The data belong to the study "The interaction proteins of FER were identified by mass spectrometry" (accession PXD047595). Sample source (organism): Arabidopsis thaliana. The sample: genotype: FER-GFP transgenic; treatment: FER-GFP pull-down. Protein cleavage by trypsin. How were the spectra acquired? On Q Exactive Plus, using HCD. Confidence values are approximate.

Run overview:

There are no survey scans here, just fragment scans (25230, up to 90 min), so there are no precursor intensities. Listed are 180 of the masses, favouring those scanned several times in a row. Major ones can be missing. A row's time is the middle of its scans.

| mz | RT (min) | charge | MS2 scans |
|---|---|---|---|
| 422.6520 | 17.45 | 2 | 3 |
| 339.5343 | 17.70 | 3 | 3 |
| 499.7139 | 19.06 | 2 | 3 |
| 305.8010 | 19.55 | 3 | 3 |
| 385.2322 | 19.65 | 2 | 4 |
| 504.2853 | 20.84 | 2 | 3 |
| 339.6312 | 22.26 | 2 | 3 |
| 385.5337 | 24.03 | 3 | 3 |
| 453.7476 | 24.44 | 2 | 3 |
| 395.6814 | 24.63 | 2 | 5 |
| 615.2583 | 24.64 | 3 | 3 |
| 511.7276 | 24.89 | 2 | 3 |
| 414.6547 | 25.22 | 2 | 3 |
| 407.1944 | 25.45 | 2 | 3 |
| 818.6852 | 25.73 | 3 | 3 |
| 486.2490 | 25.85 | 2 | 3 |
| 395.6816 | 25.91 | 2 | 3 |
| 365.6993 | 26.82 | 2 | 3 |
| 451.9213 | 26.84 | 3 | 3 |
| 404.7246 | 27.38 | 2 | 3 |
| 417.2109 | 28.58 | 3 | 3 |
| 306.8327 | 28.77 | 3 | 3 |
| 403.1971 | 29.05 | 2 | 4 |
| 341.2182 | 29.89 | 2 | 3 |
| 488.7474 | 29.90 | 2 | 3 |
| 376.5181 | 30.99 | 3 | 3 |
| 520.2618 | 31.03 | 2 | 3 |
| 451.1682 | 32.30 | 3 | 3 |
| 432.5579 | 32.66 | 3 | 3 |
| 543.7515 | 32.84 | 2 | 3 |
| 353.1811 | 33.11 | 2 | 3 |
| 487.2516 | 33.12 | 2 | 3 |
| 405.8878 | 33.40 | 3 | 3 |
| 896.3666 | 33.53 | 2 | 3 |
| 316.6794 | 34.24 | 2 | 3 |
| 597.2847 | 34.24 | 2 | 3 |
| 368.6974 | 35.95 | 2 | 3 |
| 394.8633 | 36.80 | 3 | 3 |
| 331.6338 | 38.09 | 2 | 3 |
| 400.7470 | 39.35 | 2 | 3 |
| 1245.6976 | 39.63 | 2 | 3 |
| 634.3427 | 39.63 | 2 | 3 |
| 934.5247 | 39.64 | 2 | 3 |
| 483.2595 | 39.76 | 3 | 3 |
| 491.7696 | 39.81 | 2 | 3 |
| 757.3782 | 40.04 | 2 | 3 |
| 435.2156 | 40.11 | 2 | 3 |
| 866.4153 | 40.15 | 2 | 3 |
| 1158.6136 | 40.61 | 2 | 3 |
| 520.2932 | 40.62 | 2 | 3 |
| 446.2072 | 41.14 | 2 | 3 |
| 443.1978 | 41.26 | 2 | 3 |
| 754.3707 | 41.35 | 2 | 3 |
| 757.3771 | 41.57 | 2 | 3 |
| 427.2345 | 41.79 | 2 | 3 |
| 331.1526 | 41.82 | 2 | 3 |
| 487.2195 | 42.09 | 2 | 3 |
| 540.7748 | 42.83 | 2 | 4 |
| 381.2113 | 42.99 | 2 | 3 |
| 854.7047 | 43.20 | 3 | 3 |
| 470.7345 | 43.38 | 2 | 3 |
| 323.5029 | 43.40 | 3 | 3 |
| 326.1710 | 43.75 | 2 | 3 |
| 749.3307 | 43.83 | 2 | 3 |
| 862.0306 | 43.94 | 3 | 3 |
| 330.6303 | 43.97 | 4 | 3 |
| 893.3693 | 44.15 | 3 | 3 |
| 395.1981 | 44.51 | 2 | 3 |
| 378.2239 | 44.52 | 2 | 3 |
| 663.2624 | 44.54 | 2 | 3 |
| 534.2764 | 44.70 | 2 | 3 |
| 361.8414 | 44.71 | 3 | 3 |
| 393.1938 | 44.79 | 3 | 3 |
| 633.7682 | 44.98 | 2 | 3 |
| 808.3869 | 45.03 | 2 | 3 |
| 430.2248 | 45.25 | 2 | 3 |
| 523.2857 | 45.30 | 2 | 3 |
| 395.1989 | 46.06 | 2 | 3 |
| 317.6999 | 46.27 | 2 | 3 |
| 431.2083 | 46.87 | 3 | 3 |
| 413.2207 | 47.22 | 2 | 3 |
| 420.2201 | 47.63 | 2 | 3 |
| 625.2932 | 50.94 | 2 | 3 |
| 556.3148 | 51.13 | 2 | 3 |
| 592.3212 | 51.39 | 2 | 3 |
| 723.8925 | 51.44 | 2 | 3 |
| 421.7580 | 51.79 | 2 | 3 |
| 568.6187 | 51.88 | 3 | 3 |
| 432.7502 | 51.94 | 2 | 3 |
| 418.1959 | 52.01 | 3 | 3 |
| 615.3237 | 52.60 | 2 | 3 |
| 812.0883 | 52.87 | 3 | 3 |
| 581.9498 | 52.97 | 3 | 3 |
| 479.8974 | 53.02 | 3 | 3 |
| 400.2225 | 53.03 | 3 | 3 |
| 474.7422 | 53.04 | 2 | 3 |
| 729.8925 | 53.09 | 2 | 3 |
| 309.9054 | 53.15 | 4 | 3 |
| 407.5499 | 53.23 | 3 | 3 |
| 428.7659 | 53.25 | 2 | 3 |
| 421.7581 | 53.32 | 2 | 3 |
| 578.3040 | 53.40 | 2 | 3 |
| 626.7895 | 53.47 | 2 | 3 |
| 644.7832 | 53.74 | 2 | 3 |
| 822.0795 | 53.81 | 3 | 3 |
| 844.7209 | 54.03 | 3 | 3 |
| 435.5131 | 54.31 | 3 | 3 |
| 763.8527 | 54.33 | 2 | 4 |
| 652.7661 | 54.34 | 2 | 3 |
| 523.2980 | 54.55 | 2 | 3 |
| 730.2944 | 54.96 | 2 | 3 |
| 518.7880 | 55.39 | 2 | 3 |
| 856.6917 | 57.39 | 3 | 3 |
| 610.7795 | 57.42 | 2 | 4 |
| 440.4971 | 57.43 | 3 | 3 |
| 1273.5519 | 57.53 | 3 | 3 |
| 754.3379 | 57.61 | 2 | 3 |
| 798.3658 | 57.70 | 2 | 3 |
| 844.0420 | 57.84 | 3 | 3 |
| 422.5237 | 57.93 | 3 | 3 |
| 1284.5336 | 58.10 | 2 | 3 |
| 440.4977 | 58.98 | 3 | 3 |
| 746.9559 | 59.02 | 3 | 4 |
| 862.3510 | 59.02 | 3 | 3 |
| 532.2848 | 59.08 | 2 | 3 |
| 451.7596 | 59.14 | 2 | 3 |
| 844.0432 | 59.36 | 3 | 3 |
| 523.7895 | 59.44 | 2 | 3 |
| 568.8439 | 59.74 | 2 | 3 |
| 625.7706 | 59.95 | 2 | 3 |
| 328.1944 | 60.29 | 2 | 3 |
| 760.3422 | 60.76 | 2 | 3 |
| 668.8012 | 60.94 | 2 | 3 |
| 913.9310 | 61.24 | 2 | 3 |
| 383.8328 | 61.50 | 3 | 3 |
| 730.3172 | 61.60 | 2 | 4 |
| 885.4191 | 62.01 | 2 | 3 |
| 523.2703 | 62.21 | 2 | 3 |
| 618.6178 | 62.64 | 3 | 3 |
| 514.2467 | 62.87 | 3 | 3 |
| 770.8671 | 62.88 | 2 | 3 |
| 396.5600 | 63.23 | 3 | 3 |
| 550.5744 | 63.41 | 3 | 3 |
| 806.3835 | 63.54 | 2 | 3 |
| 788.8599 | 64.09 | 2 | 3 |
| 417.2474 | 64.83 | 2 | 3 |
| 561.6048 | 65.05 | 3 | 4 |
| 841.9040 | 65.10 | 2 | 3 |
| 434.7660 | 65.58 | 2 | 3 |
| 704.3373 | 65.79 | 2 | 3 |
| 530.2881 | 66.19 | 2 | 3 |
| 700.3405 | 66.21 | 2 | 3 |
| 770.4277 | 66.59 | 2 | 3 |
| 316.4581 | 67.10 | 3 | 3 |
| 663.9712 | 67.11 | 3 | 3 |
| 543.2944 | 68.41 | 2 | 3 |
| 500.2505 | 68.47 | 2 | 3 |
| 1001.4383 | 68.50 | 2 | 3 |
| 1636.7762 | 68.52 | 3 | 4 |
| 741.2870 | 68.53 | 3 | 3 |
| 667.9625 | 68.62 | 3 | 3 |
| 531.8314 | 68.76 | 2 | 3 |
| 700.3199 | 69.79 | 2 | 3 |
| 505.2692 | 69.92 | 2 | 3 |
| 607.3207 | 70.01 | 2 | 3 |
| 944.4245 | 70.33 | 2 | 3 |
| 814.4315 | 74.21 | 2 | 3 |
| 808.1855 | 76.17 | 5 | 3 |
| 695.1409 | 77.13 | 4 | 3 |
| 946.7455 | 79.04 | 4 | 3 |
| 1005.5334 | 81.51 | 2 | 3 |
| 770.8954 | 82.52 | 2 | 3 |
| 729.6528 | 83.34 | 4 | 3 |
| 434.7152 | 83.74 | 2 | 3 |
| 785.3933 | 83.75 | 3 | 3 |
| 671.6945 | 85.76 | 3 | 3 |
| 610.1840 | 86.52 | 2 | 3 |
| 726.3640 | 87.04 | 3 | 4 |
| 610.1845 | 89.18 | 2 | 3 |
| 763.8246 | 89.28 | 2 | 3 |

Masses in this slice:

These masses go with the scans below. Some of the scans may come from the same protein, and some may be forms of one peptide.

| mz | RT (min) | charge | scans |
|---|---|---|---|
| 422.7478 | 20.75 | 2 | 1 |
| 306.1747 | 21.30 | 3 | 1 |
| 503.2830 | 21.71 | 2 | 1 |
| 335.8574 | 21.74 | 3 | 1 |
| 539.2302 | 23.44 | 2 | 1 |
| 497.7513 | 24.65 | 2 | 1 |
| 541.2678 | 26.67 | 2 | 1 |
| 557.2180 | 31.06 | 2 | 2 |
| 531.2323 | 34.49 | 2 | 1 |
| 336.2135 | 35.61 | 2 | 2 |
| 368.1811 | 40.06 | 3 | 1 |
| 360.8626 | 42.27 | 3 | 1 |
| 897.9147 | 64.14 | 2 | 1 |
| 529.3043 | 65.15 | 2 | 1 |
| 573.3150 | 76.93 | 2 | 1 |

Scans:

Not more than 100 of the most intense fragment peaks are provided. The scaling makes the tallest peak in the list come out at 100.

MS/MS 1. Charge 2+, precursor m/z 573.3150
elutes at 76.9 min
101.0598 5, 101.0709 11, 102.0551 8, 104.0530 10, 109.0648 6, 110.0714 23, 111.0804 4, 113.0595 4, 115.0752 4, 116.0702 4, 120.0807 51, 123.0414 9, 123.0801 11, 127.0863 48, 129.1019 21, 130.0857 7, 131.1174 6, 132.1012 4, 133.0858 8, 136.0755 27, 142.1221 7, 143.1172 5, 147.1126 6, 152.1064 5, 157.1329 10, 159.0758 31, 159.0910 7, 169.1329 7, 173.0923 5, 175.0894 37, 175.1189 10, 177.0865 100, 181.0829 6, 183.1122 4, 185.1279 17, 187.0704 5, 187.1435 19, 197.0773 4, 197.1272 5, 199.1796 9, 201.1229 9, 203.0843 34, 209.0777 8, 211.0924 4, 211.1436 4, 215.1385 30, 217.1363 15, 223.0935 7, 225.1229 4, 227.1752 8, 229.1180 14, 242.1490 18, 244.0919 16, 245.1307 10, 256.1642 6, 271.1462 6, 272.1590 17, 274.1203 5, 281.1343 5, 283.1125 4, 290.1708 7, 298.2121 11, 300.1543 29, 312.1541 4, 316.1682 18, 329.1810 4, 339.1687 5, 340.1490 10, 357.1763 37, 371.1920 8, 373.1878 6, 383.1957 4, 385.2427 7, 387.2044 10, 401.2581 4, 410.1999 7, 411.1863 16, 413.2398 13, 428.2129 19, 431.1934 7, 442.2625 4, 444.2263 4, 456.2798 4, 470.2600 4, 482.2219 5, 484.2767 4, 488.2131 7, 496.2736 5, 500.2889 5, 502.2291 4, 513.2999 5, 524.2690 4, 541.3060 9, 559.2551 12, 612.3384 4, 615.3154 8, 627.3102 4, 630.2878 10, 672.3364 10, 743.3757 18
Rank 1: AMLQDIAILTG [0.99]
Source protein: Chaperonin 60 subunit alpha 1, chloroplastic (CPN60A1, P21238)
Fragment annotation: y2 (177.0865), a2 (175.0894), internal LQD (357.1763), b2 (203.0843), y2-H2O (159.0758), internal DIA (300.1543), internal QDIA (428.2129), b3 (316.1682), b7 (743.3757), y3-H2O (272.1590), internal DIAI (413.2398), b5 (559.2551), internal IAI (298.2121), immonium Q (101.0709), immonium M (104.0530), b6 (672.3364), y3 (290.1708), y4-H2O (385.2427), internal MLQD (488.2131), internal MLQ (373.1878), y5-H2O (456.2798), internal LQDI (470.2600), b4 (444.2263)

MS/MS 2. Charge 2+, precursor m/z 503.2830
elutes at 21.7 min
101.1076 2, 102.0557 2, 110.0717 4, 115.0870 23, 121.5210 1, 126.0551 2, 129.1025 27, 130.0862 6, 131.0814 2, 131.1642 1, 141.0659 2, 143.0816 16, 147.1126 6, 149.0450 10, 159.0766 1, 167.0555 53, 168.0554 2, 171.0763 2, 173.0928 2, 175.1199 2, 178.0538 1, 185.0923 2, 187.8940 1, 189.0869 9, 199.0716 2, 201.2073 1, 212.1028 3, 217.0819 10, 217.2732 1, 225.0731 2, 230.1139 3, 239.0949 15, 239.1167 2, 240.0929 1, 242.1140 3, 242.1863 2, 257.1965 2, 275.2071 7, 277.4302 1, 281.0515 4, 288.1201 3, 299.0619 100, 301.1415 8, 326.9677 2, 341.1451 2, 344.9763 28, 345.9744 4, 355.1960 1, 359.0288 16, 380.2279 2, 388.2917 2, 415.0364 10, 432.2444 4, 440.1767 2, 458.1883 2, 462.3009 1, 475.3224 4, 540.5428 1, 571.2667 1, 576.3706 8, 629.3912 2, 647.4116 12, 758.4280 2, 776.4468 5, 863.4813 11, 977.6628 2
Rank 1: AASEATSLKK [0.99]
Source protein: Acetyl-coenzyme A carboxylase carboxyl transferase subunit alpha, chloroplastic (CAC3, Q9LD43)
Fragment annotation: y1-H2O (129.1025), a2 (115.0870), b2 (143.0816), y6 (647.4116), y8 (863.4813), y5 (576.3706), y2 (275.2071), y1-NH3 (130.0862), y1 (147.1126), y7 (776.4468), y4 (475.3224), y8^2 (432.2444), internal ASE (288.1201), b3-H2O (212.1028), b3 (230.1139), b4-H2O (341.1451), y2-H2O (257.1965), y3 (388.2917), immonium E (102.0557), y6-H2O (629.3912), immonium K (101.1076)

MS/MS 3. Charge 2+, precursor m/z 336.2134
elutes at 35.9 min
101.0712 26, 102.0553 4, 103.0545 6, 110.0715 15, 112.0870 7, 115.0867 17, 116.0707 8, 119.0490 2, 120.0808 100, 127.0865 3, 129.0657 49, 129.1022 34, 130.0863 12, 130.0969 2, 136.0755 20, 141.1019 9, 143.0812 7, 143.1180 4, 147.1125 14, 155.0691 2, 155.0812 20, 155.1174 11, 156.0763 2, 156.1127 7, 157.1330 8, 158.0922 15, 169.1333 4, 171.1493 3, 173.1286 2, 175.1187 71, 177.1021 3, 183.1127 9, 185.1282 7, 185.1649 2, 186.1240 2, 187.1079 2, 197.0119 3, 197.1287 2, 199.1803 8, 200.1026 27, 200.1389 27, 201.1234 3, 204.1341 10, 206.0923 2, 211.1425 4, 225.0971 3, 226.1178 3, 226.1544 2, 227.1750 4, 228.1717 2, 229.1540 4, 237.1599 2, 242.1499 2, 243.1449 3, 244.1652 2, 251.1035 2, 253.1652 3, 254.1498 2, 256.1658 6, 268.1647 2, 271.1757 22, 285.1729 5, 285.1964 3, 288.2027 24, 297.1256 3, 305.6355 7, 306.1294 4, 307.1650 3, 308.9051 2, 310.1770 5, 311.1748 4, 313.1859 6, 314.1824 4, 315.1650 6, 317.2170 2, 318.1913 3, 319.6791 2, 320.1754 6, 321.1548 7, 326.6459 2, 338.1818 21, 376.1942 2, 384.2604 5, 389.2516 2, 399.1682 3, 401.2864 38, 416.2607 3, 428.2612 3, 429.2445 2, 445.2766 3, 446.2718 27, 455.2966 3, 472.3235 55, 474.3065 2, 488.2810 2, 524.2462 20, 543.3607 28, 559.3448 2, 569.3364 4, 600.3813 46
Rank 1: AGAALIR [0.99]
Source protein: Chaperonin 60 subunit alpha 1, chloroplastic (CPN60A1, P21238)
Fragment annotation: y1 (175.1187), y4 (472.3235), b2 (129.0657), y6 (600.3813), y3 (401.2864), y5 (543.3607), b3 (200.1026), a2 (101.0712), y2 (288.2027), y2-NH3 (271.1757), y1-NH3 (158.0922), immonium R-NH3 (112.0870), internal GAAL (313.1859), internal AAL (256.1658), y3-NH3 (384.2604), y4-NH3 (455.2966)

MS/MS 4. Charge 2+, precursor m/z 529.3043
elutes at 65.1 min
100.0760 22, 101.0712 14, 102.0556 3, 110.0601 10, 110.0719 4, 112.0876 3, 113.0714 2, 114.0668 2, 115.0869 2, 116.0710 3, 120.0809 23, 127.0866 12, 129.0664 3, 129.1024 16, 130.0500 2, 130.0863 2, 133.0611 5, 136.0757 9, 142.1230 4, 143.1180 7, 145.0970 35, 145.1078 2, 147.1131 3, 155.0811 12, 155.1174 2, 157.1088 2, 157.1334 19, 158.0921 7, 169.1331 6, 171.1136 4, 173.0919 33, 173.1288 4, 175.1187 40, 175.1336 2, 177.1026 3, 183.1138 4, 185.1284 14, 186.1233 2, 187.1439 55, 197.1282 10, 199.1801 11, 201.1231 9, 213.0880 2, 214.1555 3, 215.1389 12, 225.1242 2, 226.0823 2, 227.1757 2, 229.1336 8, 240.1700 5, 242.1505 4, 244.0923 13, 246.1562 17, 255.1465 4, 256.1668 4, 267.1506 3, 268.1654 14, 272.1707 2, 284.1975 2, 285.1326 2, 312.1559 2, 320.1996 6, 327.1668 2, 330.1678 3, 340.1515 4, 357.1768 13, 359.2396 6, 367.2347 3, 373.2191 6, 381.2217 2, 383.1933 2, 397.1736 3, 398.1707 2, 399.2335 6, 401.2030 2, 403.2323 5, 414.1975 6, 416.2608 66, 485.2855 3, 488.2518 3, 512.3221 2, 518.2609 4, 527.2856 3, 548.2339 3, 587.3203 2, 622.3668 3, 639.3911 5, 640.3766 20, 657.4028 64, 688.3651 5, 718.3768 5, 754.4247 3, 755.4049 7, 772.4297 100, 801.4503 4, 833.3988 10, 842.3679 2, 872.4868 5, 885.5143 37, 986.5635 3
Rank 1: ATIDQLGIAR [0.99]
Source protein: Chaperonin 60 subunit alpha 1, chloroplastic (CPN60A1, P21238)
Fragment annotation: y7 (772.4297), y4 (416.2608), y6 (657.4028), internal TI-CO (187.1439), y1 (175.1187), y8 (885.5143), a2 (145.0970), b2 (173.0919), y6-NH3 (640.3766), internal IA-CO (157.1334), y2 (246.1562), immonium Q (101.0712), internal IA (185.1284), b3-H2O (268.1654), internal DQ (244.0923), internal IDQ (357.1768), b2-H2O (155.0811), internal TI (215.1389), internal TI-H2O (197.1282), internal LG-CO (143.1180), y7-NH3 (755.4049), y1-NH3 (158.0921), y4-NH3 (399.2335), internal DQLG (414.1975), y3 (359.2396), internal LG (171.1136), internal QL (242.1505), internal TID (330.1678), y7-H2O (754.4247), immonium R-NH3 (112.0876), y9 (986.5635), internal QL-CO (214.1555), y1-H2O (157.1088), internal TID-H2O (312.1559), b4 (401.2030), internal LGI (284.1975), y5-NH3 (512.3221), b4-H2O (383.1933)

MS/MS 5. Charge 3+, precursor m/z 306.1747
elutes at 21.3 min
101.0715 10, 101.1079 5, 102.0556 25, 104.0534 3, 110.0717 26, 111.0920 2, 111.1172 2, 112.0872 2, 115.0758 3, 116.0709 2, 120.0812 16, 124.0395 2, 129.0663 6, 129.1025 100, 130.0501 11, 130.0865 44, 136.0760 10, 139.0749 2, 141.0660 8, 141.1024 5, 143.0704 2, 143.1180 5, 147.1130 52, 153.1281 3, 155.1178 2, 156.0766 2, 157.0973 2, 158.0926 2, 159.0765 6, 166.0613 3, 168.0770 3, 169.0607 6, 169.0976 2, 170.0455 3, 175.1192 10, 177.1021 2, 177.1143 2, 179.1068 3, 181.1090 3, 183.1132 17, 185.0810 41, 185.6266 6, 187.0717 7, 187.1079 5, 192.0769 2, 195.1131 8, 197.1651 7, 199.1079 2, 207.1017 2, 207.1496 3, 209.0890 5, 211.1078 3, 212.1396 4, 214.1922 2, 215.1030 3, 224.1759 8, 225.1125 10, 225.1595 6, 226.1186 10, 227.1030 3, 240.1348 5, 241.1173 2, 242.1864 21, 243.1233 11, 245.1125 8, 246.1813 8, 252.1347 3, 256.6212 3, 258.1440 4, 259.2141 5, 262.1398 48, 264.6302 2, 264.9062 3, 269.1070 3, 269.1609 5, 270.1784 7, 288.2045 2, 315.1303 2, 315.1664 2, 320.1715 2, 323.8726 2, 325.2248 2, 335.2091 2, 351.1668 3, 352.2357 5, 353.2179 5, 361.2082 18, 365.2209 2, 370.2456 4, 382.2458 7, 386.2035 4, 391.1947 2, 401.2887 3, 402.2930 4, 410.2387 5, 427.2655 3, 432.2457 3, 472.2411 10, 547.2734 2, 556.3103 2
Rank 1: KLQGEVDK [0.99]
Source protein: Acetyl-coenzyme A carboxylase carboxyl transferase subunit alpha, chloroplastic (CAC3, Q9LD43)
Fragment annotation: y1-H2O (129.1025), y1 (147.1130), y2 (262.1398), y1-NH3 (130.0865), immonium E (102.0556), b2 (242.1864), y3 (361.2082), y4-H2O (472.2411), immonium Q (101.0715), y2-NH3 (245.1125), b2-H2O (224.1759), b2-NH3 (225.1595), b3^2 (185.6266), a1 (101.1079), b3-NH3 (353.2179), b3-H2O (352.2357), b4-NH3 (410.2387), b3 (370.2456), b4 (427.2655), y3^2 (181.1090), a2 (214.1922), y5 (547.2734), b5 (556.3103), internal QGE (315.1303), b3-NH3^2 (177.1143)

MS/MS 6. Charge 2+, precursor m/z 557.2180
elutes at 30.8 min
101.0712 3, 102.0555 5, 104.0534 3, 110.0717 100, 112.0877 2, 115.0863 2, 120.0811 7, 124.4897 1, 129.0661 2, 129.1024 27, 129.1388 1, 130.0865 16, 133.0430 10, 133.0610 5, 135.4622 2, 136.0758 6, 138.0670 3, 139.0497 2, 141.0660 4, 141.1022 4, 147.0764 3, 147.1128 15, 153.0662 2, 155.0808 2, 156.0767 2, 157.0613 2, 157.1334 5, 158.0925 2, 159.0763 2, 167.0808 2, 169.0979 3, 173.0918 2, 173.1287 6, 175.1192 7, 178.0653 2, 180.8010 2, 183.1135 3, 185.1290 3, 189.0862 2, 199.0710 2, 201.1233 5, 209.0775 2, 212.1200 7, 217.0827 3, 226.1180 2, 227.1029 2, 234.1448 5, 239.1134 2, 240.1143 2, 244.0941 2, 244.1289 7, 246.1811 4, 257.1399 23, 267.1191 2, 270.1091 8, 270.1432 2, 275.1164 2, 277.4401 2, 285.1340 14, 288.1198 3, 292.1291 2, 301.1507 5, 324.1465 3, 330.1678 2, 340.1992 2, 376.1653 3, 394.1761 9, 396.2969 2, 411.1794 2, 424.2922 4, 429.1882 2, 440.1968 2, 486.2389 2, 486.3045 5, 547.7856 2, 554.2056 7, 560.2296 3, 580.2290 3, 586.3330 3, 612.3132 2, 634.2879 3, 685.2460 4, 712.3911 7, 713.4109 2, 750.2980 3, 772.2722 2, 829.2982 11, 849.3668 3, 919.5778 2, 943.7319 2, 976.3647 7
Rank 1: HFGSMC(+57.02)C(+57.02)SK [0.99]
Source protein: hypothetical protein (AXX17_At1g03340, A0A178WEF3)
Fragment annotation: immonium H (110.0717), y1-H2O (129.1024), a2 (257.1399), y1-NH3 (130.0865), y1 (147.1128), b2 (285.1340), y7 (829.2982), immonium C(cam) (133.0430), y3 (394.1761), y8 (976.3647), immonium F (120.0811), y4 (554.2056), y2 (234.1448), y5 (685.2460), immonium M (104.0534), b3-H2O (324.1465), b5 (560.2296), y3-H2O (376.1653), internal FGS (292.1291), b4 (429.1882), y6 (772.2722), b4-H2O (411.1794)

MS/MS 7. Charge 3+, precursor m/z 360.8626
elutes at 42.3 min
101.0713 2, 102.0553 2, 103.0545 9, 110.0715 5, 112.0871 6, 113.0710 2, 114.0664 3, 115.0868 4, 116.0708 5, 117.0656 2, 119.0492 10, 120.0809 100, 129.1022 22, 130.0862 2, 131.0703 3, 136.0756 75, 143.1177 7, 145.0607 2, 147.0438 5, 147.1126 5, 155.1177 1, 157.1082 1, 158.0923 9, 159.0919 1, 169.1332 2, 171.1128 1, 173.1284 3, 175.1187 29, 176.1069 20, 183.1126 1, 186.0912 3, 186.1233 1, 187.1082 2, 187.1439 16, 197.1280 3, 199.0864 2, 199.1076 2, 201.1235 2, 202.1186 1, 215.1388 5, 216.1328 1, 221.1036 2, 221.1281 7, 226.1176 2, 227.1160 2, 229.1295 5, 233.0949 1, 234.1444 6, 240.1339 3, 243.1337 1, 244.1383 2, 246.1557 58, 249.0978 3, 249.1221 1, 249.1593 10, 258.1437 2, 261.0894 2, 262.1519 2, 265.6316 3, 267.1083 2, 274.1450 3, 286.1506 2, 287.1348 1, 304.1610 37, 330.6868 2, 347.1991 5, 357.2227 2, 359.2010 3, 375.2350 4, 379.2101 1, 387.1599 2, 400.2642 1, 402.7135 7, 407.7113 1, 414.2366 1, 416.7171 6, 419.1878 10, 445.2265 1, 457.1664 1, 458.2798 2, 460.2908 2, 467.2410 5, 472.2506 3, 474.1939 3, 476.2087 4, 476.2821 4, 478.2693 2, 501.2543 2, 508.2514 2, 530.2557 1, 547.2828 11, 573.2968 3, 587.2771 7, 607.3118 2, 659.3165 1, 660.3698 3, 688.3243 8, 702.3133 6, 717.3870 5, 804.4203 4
Rank 1: YLSGLKDER [0.99]
Source protein: 6-phosphogluconate dehydrogenase, decarboxylating 3, chloroplastic (PGD3, Q9FFR3) (or a close relative)
Fragment annotation: immonium Y (136.0756), y2 (304.1610), y1 (175.1187), y4 (547.2828), y3 (419.1878), a2 (249.1593), y1-NH3 (158.0923), y7^2 (402.7135), immonium R-NH3 (112.0871), y6 (717.3870), y7 (804.4203), y6^2 (359.2010), y4-NH3^2 (265.6316), y5 (660.3698), internal LSG-H2O (240.1339), y4^2 (274.1450), y5^2 (330.6868), internal LSG (258.1437), immonium E (102.0553), y2-H2O (286.1506), y1-H2O (157.1082), y4-NH3 (530.2557), internal GLKD (414.2366), y2-NH3 (287.1348)

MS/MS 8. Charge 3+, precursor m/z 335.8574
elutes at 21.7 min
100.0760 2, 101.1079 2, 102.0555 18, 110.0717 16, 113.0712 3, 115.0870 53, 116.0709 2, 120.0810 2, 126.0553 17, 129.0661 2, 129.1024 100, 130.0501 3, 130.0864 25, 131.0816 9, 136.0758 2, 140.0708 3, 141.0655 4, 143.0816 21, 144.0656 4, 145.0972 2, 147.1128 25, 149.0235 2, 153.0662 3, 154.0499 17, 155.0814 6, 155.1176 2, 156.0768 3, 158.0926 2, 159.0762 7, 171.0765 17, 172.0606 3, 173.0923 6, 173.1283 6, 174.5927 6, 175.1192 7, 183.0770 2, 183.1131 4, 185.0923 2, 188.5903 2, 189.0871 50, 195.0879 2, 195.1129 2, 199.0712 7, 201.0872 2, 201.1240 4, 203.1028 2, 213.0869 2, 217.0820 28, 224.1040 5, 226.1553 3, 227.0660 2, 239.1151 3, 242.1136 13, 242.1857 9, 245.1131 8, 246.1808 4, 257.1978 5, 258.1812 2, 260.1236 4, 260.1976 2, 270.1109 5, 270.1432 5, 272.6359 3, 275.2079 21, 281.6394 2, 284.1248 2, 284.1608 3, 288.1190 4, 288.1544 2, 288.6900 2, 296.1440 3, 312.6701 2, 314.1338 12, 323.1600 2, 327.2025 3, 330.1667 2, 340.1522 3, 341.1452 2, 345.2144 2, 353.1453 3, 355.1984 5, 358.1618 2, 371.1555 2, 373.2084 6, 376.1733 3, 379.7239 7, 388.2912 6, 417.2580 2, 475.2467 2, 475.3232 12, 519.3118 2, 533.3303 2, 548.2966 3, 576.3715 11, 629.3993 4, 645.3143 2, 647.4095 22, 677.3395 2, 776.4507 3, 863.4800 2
Same neutral mass as scan 2, at another charge and at about the same time. Recurring here: scan 2's y1, y2, y3, y4, y5, y6, y7 and y8.
Rank 1: AASEATSLKK [0.99]
Source protein: Acetyl-coenzyme A carboxylase carboxyl transferase subunit alpha, chloroplastic (CAC3, Q9LD43)
Fragment annotation: y1-H2O (129.1024), a2 (115.0870), y1-NH3 (130.0864), y1 (147.1128), y6 (647.4095), b2 (143.0816), y2 (275.2079), immonium E (102.0555), internal ATS-H2O (242.1136), y4 (475.3232), y5 (576.3715), y7-H2O^2 (379.7239), y3 (388.2912), internal ATSL (373.2084), y2-H2O (257.1978), internal ASE-H2O (270.1109), internal ATS (260.1236), internal ASE (288.1190), y6-H2O (629.3993), y7 (776.4507), y5^2 (288.6900), y8 (863.4800), immonium K (101.1079), y2-NH3 (258.1812), b4-H2O (341.1452)

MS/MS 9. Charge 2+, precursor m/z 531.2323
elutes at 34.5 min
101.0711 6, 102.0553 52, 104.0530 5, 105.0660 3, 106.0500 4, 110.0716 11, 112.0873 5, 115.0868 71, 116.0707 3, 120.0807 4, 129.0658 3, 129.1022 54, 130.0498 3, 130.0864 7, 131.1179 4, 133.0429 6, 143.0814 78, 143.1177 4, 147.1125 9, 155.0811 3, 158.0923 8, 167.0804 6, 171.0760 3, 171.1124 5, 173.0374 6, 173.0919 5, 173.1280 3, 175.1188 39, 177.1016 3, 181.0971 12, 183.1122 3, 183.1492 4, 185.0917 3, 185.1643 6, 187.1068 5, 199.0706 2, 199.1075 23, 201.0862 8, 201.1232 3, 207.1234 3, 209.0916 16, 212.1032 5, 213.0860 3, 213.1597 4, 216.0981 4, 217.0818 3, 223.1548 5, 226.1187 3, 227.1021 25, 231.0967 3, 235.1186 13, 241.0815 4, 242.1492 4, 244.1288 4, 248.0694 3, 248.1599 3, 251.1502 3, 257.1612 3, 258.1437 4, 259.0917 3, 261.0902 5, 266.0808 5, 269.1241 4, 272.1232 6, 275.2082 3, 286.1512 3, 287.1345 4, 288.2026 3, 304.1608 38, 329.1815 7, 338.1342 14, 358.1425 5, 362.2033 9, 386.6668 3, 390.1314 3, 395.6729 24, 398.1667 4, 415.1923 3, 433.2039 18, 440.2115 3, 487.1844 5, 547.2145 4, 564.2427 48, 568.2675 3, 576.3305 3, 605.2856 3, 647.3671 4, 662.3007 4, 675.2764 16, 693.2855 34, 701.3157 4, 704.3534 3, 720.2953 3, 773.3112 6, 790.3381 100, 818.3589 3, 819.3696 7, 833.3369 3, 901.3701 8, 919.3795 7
Rank 1: AAEPEMEER [0.99]
Source protein: Cytochrome c1 1, heme protein, mitochondrial (CYC1-1, Q9LK29) (or a close relative)
Fragment annotation: y6 (790.3381), b2 (143.0814), a2 (115.0868), immonium E (102.0553), y4 (564.2427), y1 (175.1188), y2 (304.1608), y5 (693.2855), internal EP (227.1021), y6^2 (395.6729), internal EP-CO (199.1075), y3 (433.2039), internal EP-H2O (209.0916), y5-H2O (675.2764), internal AE (201.0862), y1-NH3 (158.0923), y7-H2O (901.3701), y7 (919.3795), b3 (272.1232), y6-NH3 (773.3112), internal AE-CO (173.0919), internal EPEM (487.1844), internal PEM (358.1425), immonium R-NH3 (112.0873), immonium M (104.0530), internal EM (261.0902), y2-NH3 (287.1345), internal EE-H2O (241.0815), a3 (244.1288), y4-NH3 (547.2145), y3-H2O (415.1923), internal EE-CO (231.0967), y6-H2O^2 (386.6668), y2-H2O (286.1512), internal EME (390.1314), internal EE (259.0917)

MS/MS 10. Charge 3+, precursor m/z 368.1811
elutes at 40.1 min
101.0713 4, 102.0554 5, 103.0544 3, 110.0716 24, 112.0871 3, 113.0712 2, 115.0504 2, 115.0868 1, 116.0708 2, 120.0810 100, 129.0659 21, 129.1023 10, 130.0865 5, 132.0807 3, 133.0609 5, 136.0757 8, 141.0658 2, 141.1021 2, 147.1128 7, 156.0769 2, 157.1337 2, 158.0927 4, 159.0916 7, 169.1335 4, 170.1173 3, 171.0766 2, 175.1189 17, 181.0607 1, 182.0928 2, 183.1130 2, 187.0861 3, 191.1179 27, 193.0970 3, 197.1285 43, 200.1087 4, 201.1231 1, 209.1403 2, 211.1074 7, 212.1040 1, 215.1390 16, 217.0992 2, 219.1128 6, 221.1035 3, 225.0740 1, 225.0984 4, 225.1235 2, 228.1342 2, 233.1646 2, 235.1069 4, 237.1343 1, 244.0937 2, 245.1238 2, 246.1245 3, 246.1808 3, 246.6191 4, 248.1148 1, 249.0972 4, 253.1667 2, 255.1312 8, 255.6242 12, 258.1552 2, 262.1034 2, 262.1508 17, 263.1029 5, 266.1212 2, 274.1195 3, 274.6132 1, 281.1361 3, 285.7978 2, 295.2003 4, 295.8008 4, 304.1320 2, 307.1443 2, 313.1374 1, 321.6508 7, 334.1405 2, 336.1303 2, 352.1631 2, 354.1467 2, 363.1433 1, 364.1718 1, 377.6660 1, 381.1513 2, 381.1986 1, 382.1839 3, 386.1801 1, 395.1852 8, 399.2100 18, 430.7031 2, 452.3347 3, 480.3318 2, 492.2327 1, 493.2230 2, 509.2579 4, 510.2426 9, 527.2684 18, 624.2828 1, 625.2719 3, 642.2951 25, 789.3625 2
Rank 1: EIAFDQHSR [0.99]
Source protein: Chaperonin 60 subunit alpha 1, chloroplastic (CPN60A1, P21238)
Fragment annotation: immonium F (120.0810), internal AF-CO (191.1179), y5 (642.2951), immonium H (110.0716), y3 (399.2100), y4 (527.2684), y1 (175.1189), y2 (262.1508), a2 (215.1390), y4-NH3^2 (255.6242), y4-NH3 (510.2426), y4-H2O^2 (255.1312), y6^2 (395.1852), y5^2 (321.6508), internal AF (219.1128), internal FD (263.1029), a1 (102.0554), y3^2 (200.1087), y1-NH3 (158.0927), immonium Q (101.0713), y4-H2O (509.2579), internal FD-CO (235.1069), internal HS (225.0984), y3-NH3 (382.1839), y5-NH3 (625.2719), immonium R-NH3 (112.0871), internal DQH (381.1513), y6 (789.3625), internal AFD (334.1405), internal DQ (244.0937), y2-NH3 (245.1238), y7^2 (430.7031), b2-H2O (225.1235), y6-H2O^2 (386.1801), y5-H2O (624.2828), y5-NH3^2 (313.1374), y3-H2O (381.1986)

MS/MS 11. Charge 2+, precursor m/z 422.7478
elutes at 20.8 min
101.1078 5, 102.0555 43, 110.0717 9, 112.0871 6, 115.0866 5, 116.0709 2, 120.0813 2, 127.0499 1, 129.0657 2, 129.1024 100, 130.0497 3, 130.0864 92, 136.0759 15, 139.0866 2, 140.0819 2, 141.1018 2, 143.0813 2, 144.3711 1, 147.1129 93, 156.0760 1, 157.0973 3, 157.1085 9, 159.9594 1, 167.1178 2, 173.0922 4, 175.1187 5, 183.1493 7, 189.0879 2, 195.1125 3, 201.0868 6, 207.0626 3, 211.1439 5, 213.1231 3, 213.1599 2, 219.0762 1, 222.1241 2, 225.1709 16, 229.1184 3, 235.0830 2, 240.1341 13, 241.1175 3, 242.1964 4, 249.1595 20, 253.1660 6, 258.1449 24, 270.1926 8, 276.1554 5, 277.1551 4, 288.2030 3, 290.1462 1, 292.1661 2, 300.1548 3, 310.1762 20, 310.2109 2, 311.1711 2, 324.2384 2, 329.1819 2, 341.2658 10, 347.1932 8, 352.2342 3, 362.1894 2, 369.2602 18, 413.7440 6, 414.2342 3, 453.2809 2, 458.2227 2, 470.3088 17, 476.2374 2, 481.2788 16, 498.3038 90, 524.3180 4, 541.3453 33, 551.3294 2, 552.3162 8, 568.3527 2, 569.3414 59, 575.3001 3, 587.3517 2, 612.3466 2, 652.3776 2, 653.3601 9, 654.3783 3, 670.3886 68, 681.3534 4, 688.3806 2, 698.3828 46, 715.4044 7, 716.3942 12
Rank 1: RIVEAEK [0.99]
Source protein: 6-phosphogluconate dehydrogenase, decarboxylating 3, chloroplastic (PGD3, Q9FFR3)
Fragment annotation: y1-H2O (129.1024), y1 (147.1129), y1-NH3 (130.0864), b4 (498.3038), a6 (670.3886), b5 (569.3414), b6 (698.3828), immonium E (102.0555), a5 (541.3453), y2-H2O (258.1449), b3 (369.2602), a4 (470.3088), b4-NH3 (481.2788), a3 (341.2658), y3 (347.1932), b5-NH3 (552.3162), b2 (270.1926), p-H2O^2 (413.7440), internal EA (201.0868), immonium R-NH3 (112.0871), b2-NH3 (253.1660), y2 (276.1554), immonium K (101.1078), b6-NH3 (681.3534), a2 (242.1964), internal EA-CO (173.0922), p-NH3^2 (414.2342), b3-NH3 (352.2342), internal VEA (300.1548), internal VE (229.1184), y5 (575.3001), y4-H2O (458.2227), b5-H2O (551.3294), y4 (476.2374), internal IV (213.1599), y3-H2O (329.1819)

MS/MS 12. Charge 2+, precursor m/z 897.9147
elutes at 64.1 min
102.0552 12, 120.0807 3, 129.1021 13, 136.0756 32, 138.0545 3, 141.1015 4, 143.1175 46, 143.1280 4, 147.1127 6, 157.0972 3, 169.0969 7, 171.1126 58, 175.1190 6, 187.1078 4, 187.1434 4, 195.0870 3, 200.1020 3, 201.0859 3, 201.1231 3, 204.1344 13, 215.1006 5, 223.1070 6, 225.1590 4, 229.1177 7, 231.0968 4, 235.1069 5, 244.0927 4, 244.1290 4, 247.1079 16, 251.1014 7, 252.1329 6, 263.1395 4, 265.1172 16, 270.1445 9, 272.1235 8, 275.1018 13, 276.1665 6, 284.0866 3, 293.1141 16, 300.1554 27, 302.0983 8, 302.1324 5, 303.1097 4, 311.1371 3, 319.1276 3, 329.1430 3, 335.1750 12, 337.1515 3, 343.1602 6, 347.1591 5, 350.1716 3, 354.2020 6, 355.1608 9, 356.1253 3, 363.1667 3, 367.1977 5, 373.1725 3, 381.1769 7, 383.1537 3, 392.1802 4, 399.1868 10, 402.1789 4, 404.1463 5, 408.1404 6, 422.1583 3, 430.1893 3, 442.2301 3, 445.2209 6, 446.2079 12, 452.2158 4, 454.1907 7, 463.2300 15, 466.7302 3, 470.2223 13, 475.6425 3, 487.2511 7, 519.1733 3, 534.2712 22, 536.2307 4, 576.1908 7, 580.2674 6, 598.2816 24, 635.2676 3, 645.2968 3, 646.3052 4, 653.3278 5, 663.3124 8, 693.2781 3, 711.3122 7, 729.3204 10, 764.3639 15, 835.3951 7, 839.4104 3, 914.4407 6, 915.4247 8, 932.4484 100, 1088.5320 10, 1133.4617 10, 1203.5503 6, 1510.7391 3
Rank 1: AVEYEDGVPATEAQMGK [0.99]
Source protein: Cytochrome c1 1, heme protein, mitochondrial (CYC1-1, Q9LK29)
Fragment annotation: y9 (932.4484), b2 (171.1126), a2 (143.1175), immonium Y (136.0756), b3 (300.1554), internal PATEAQ (598.2816), y5 (534.2712), internal EY-CO (265.1172), internal EY (293.1141), y4 (463.2300), y7 (764.3639), internal PATEA (470.2223), y2 (204.1344), internal EY-H2O (275.1018), y1-H2O (129.1021), y4-NH3 (446.2079), y3 (335.1750), immonium E (102.0552), internal PATE (399.1868), y11 (1088.5320), internal PAT (270.1445), internal EDG (302.0983), y6 (663.3124), internal DGV (272.1235), y9-NH3 (915.4247), y8 (835.3951), internal VE (229.1177), internal PA (169.0969), internal YED (408.1404), y4-H2O (445.2209), internal PAT-H2O (252.1329), y12 (1203.5503), y1 (147.1127), y9-H2O (914.4407), internal EYE-H2O (404.1463), internal ATE (302.1324), y2-NH3 (187.1078), internal TE (231.0968), internal PA-CO (141.1015), internal VEY (392.1802), internal ATEA (373.1725), internal AQ (200.1020), internal EAQ-H2O (311.1371), internal GV (157.0972), y6-H2O (645.2968), internal VE-CO (201.1231), internal TEAQ (430.1893), y9^2 (466.7302), internal EYE (422.1583), internal EAQ (329.1430), internal EA (201.0859), internal EDG-H2O (284.0866)

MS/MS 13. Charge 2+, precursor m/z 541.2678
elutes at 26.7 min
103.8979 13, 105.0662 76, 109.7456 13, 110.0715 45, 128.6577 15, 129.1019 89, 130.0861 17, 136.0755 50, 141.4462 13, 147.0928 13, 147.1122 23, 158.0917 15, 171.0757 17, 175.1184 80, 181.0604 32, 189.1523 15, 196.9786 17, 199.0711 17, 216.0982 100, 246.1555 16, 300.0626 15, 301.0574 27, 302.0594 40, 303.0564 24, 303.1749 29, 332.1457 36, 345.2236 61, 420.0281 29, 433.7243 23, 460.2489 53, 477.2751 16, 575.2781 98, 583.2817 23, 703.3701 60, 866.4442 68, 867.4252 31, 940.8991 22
Rank 1: SQYKDDVAR [0.99]
Source protein: hypothetical protein (AXX17_At1g03340, A0A178WEF3)
Fragment annotation: b2 (216.0982), y5 (575.2781), y1 (175.1184), y7 (866.4442), y3 (345.2236), y6 (703.3701), y4 (460.2489), immonium Y (136.0755), y7^2 (433.7243), b2-NH3 (199.0711), y2 (246.1555), y1-NH3 (158.0917)

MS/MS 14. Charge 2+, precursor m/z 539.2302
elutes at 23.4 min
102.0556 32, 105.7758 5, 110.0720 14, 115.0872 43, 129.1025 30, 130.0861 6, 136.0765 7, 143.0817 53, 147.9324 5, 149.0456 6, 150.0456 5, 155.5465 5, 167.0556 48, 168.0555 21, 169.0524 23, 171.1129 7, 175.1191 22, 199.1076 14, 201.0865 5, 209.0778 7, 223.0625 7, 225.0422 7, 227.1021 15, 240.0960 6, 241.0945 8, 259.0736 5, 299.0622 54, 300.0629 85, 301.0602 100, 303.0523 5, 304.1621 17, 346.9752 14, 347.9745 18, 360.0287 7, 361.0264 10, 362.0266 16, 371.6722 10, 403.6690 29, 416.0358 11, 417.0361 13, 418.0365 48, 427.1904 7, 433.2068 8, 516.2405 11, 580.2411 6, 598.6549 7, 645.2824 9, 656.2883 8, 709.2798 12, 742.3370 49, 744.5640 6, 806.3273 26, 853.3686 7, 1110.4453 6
Compared with scan 9, this peptide measures about 16.00 Da heavier. Shared peaks include that scan's b2, y1, y2 and y3. Moved by the same mass, divided by the ion's charge: that scan's y4 to 580.2411, y5 to 709.2798, y6 to 806.3273, y6^2 to 403.6690.
Rank 1: AAEPEM(+15.99)EER [0.99]
Source protein: Cytochrome c1 1, heme protein, mitochondrial (CYC1-1, Q9LK29) (or a close relative)
Fragment annotation: b2 (143.0817), y6-CH4SO (742.3370), a2 (115.0872), immonium E (102.0556), y6^2 (403.6690), y6 (806.3273), y1 (175.1191), y2 (304.1621), y5 (709.2798), y4-CH4SO (516.2405), y6-CH4SO^2 (371.6722), y5-CH4SO (645.2824), y3 (433.2068), y4 (580.2411)

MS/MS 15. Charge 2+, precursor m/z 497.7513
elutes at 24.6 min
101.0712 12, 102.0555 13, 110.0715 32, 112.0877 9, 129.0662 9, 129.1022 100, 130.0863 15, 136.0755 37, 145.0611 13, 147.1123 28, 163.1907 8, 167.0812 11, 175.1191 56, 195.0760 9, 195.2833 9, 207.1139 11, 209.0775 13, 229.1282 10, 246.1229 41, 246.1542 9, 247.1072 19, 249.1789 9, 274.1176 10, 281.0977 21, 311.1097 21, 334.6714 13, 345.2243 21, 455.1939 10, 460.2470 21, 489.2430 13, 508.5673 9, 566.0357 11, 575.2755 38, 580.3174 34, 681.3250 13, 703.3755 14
Against scan 13, this peptide measures about 87.03 Da lighter. Recurring here: scan 13's y1, y2, y3, y4, y5 and y6.
Rank 1: QYKDDVAR [0.99]
Source protein: hypothetical protein (AXX17_At1g03340, A0A178WEF3)
Fragment annotation: y1 (175.1191), y5 (575.2755), immonium Y (136.0755), y4 (460.2470), y3 (345.2243), y6 (703.3755), p-NH3^2 (489.2430), a1 (101.0712), y2-NH3 (229.1282), b2-H2O (274.1176), immonium R-NH3 (112.0877), y2 (246.1542)

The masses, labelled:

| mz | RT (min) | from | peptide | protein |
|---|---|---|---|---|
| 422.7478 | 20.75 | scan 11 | RIVEAEK | PGD3 |
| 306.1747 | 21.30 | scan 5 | KLQGEVDK | CAC3 |
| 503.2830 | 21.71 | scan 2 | AASEATSLKK | CAC3 |
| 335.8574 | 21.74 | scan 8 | AASEATSLKK | CAC3 |
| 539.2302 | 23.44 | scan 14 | AAEPEM(+15.99)EER | CYC1-1 (or a close relative) |
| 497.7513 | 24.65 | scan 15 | QYKDDVAR | hypothetical protein (A0A178WEF3) |
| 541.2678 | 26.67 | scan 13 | SQYKDDVAR | hypothetical protein (A0A178WEF3) |
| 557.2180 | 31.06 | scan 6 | HFGSMC(+57.02)C(+57.02)SK | hypothetical protein (A0A178WEF3) |
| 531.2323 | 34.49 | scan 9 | AAEPEMEER | CYC1-1 (or a close relative) |
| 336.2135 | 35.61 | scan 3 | AGAALIR | CPN60A1 |
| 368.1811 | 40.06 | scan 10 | EIAFDQHSR | CPN60A1 |
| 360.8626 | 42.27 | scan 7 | YLSGLKDER | PGD3 (or a close relative) |
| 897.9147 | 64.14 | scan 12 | AVEYEDGVPATEAQMGK | CYC1-1 |
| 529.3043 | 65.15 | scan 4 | ATIDQLGIAR | CPN60A1 |
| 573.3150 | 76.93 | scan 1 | AMLQDIAILTG | CPN60A1 |

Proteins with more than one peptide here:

- Scans 1, 3, 4 and 10: 4 peptides of Chaperonin 60 subunit alpha 1, chloroplastic (CPN60A1, P21238). These scans cover residues 50-58, 113-119, 331-341 and 356-365 of its 586 residues.
- Scans 2, 5 and 8: 2 peptides of Acetyl-coenzyme A carboxylase carboxyl transferase subunit alpha, chloroplastic (CAC3, Q9LD43). These scans cover residues 434-441 and 551-560 of its 769 residues.
- Scans 6, 13 and 15: 3 peptides of hypothetical protein (AXX17_At1g03340, A0A178WEF3). These scans cover residues 88-96 and 104-112 of its 271 residues.
- Scans 7 and 11: 2 peptides of 6-phosphogluconate dehydrogenase, decarboxylating 3, chloroplastic (PGD3, Q9FFR3). These scans cover residues 117-123 and 294-302 of its 487 residues. 1 of the peptides could also come from a close relative.
- Scans 9, 12 and 14: 2 peptides of Cytochrome c1 1, heme protein, mitochondrial (CYC1-1, Q9LK29). These scans cover residues 234-250 and 259-267 of its 307 residues. 1 of the peptides could also come from a close relative.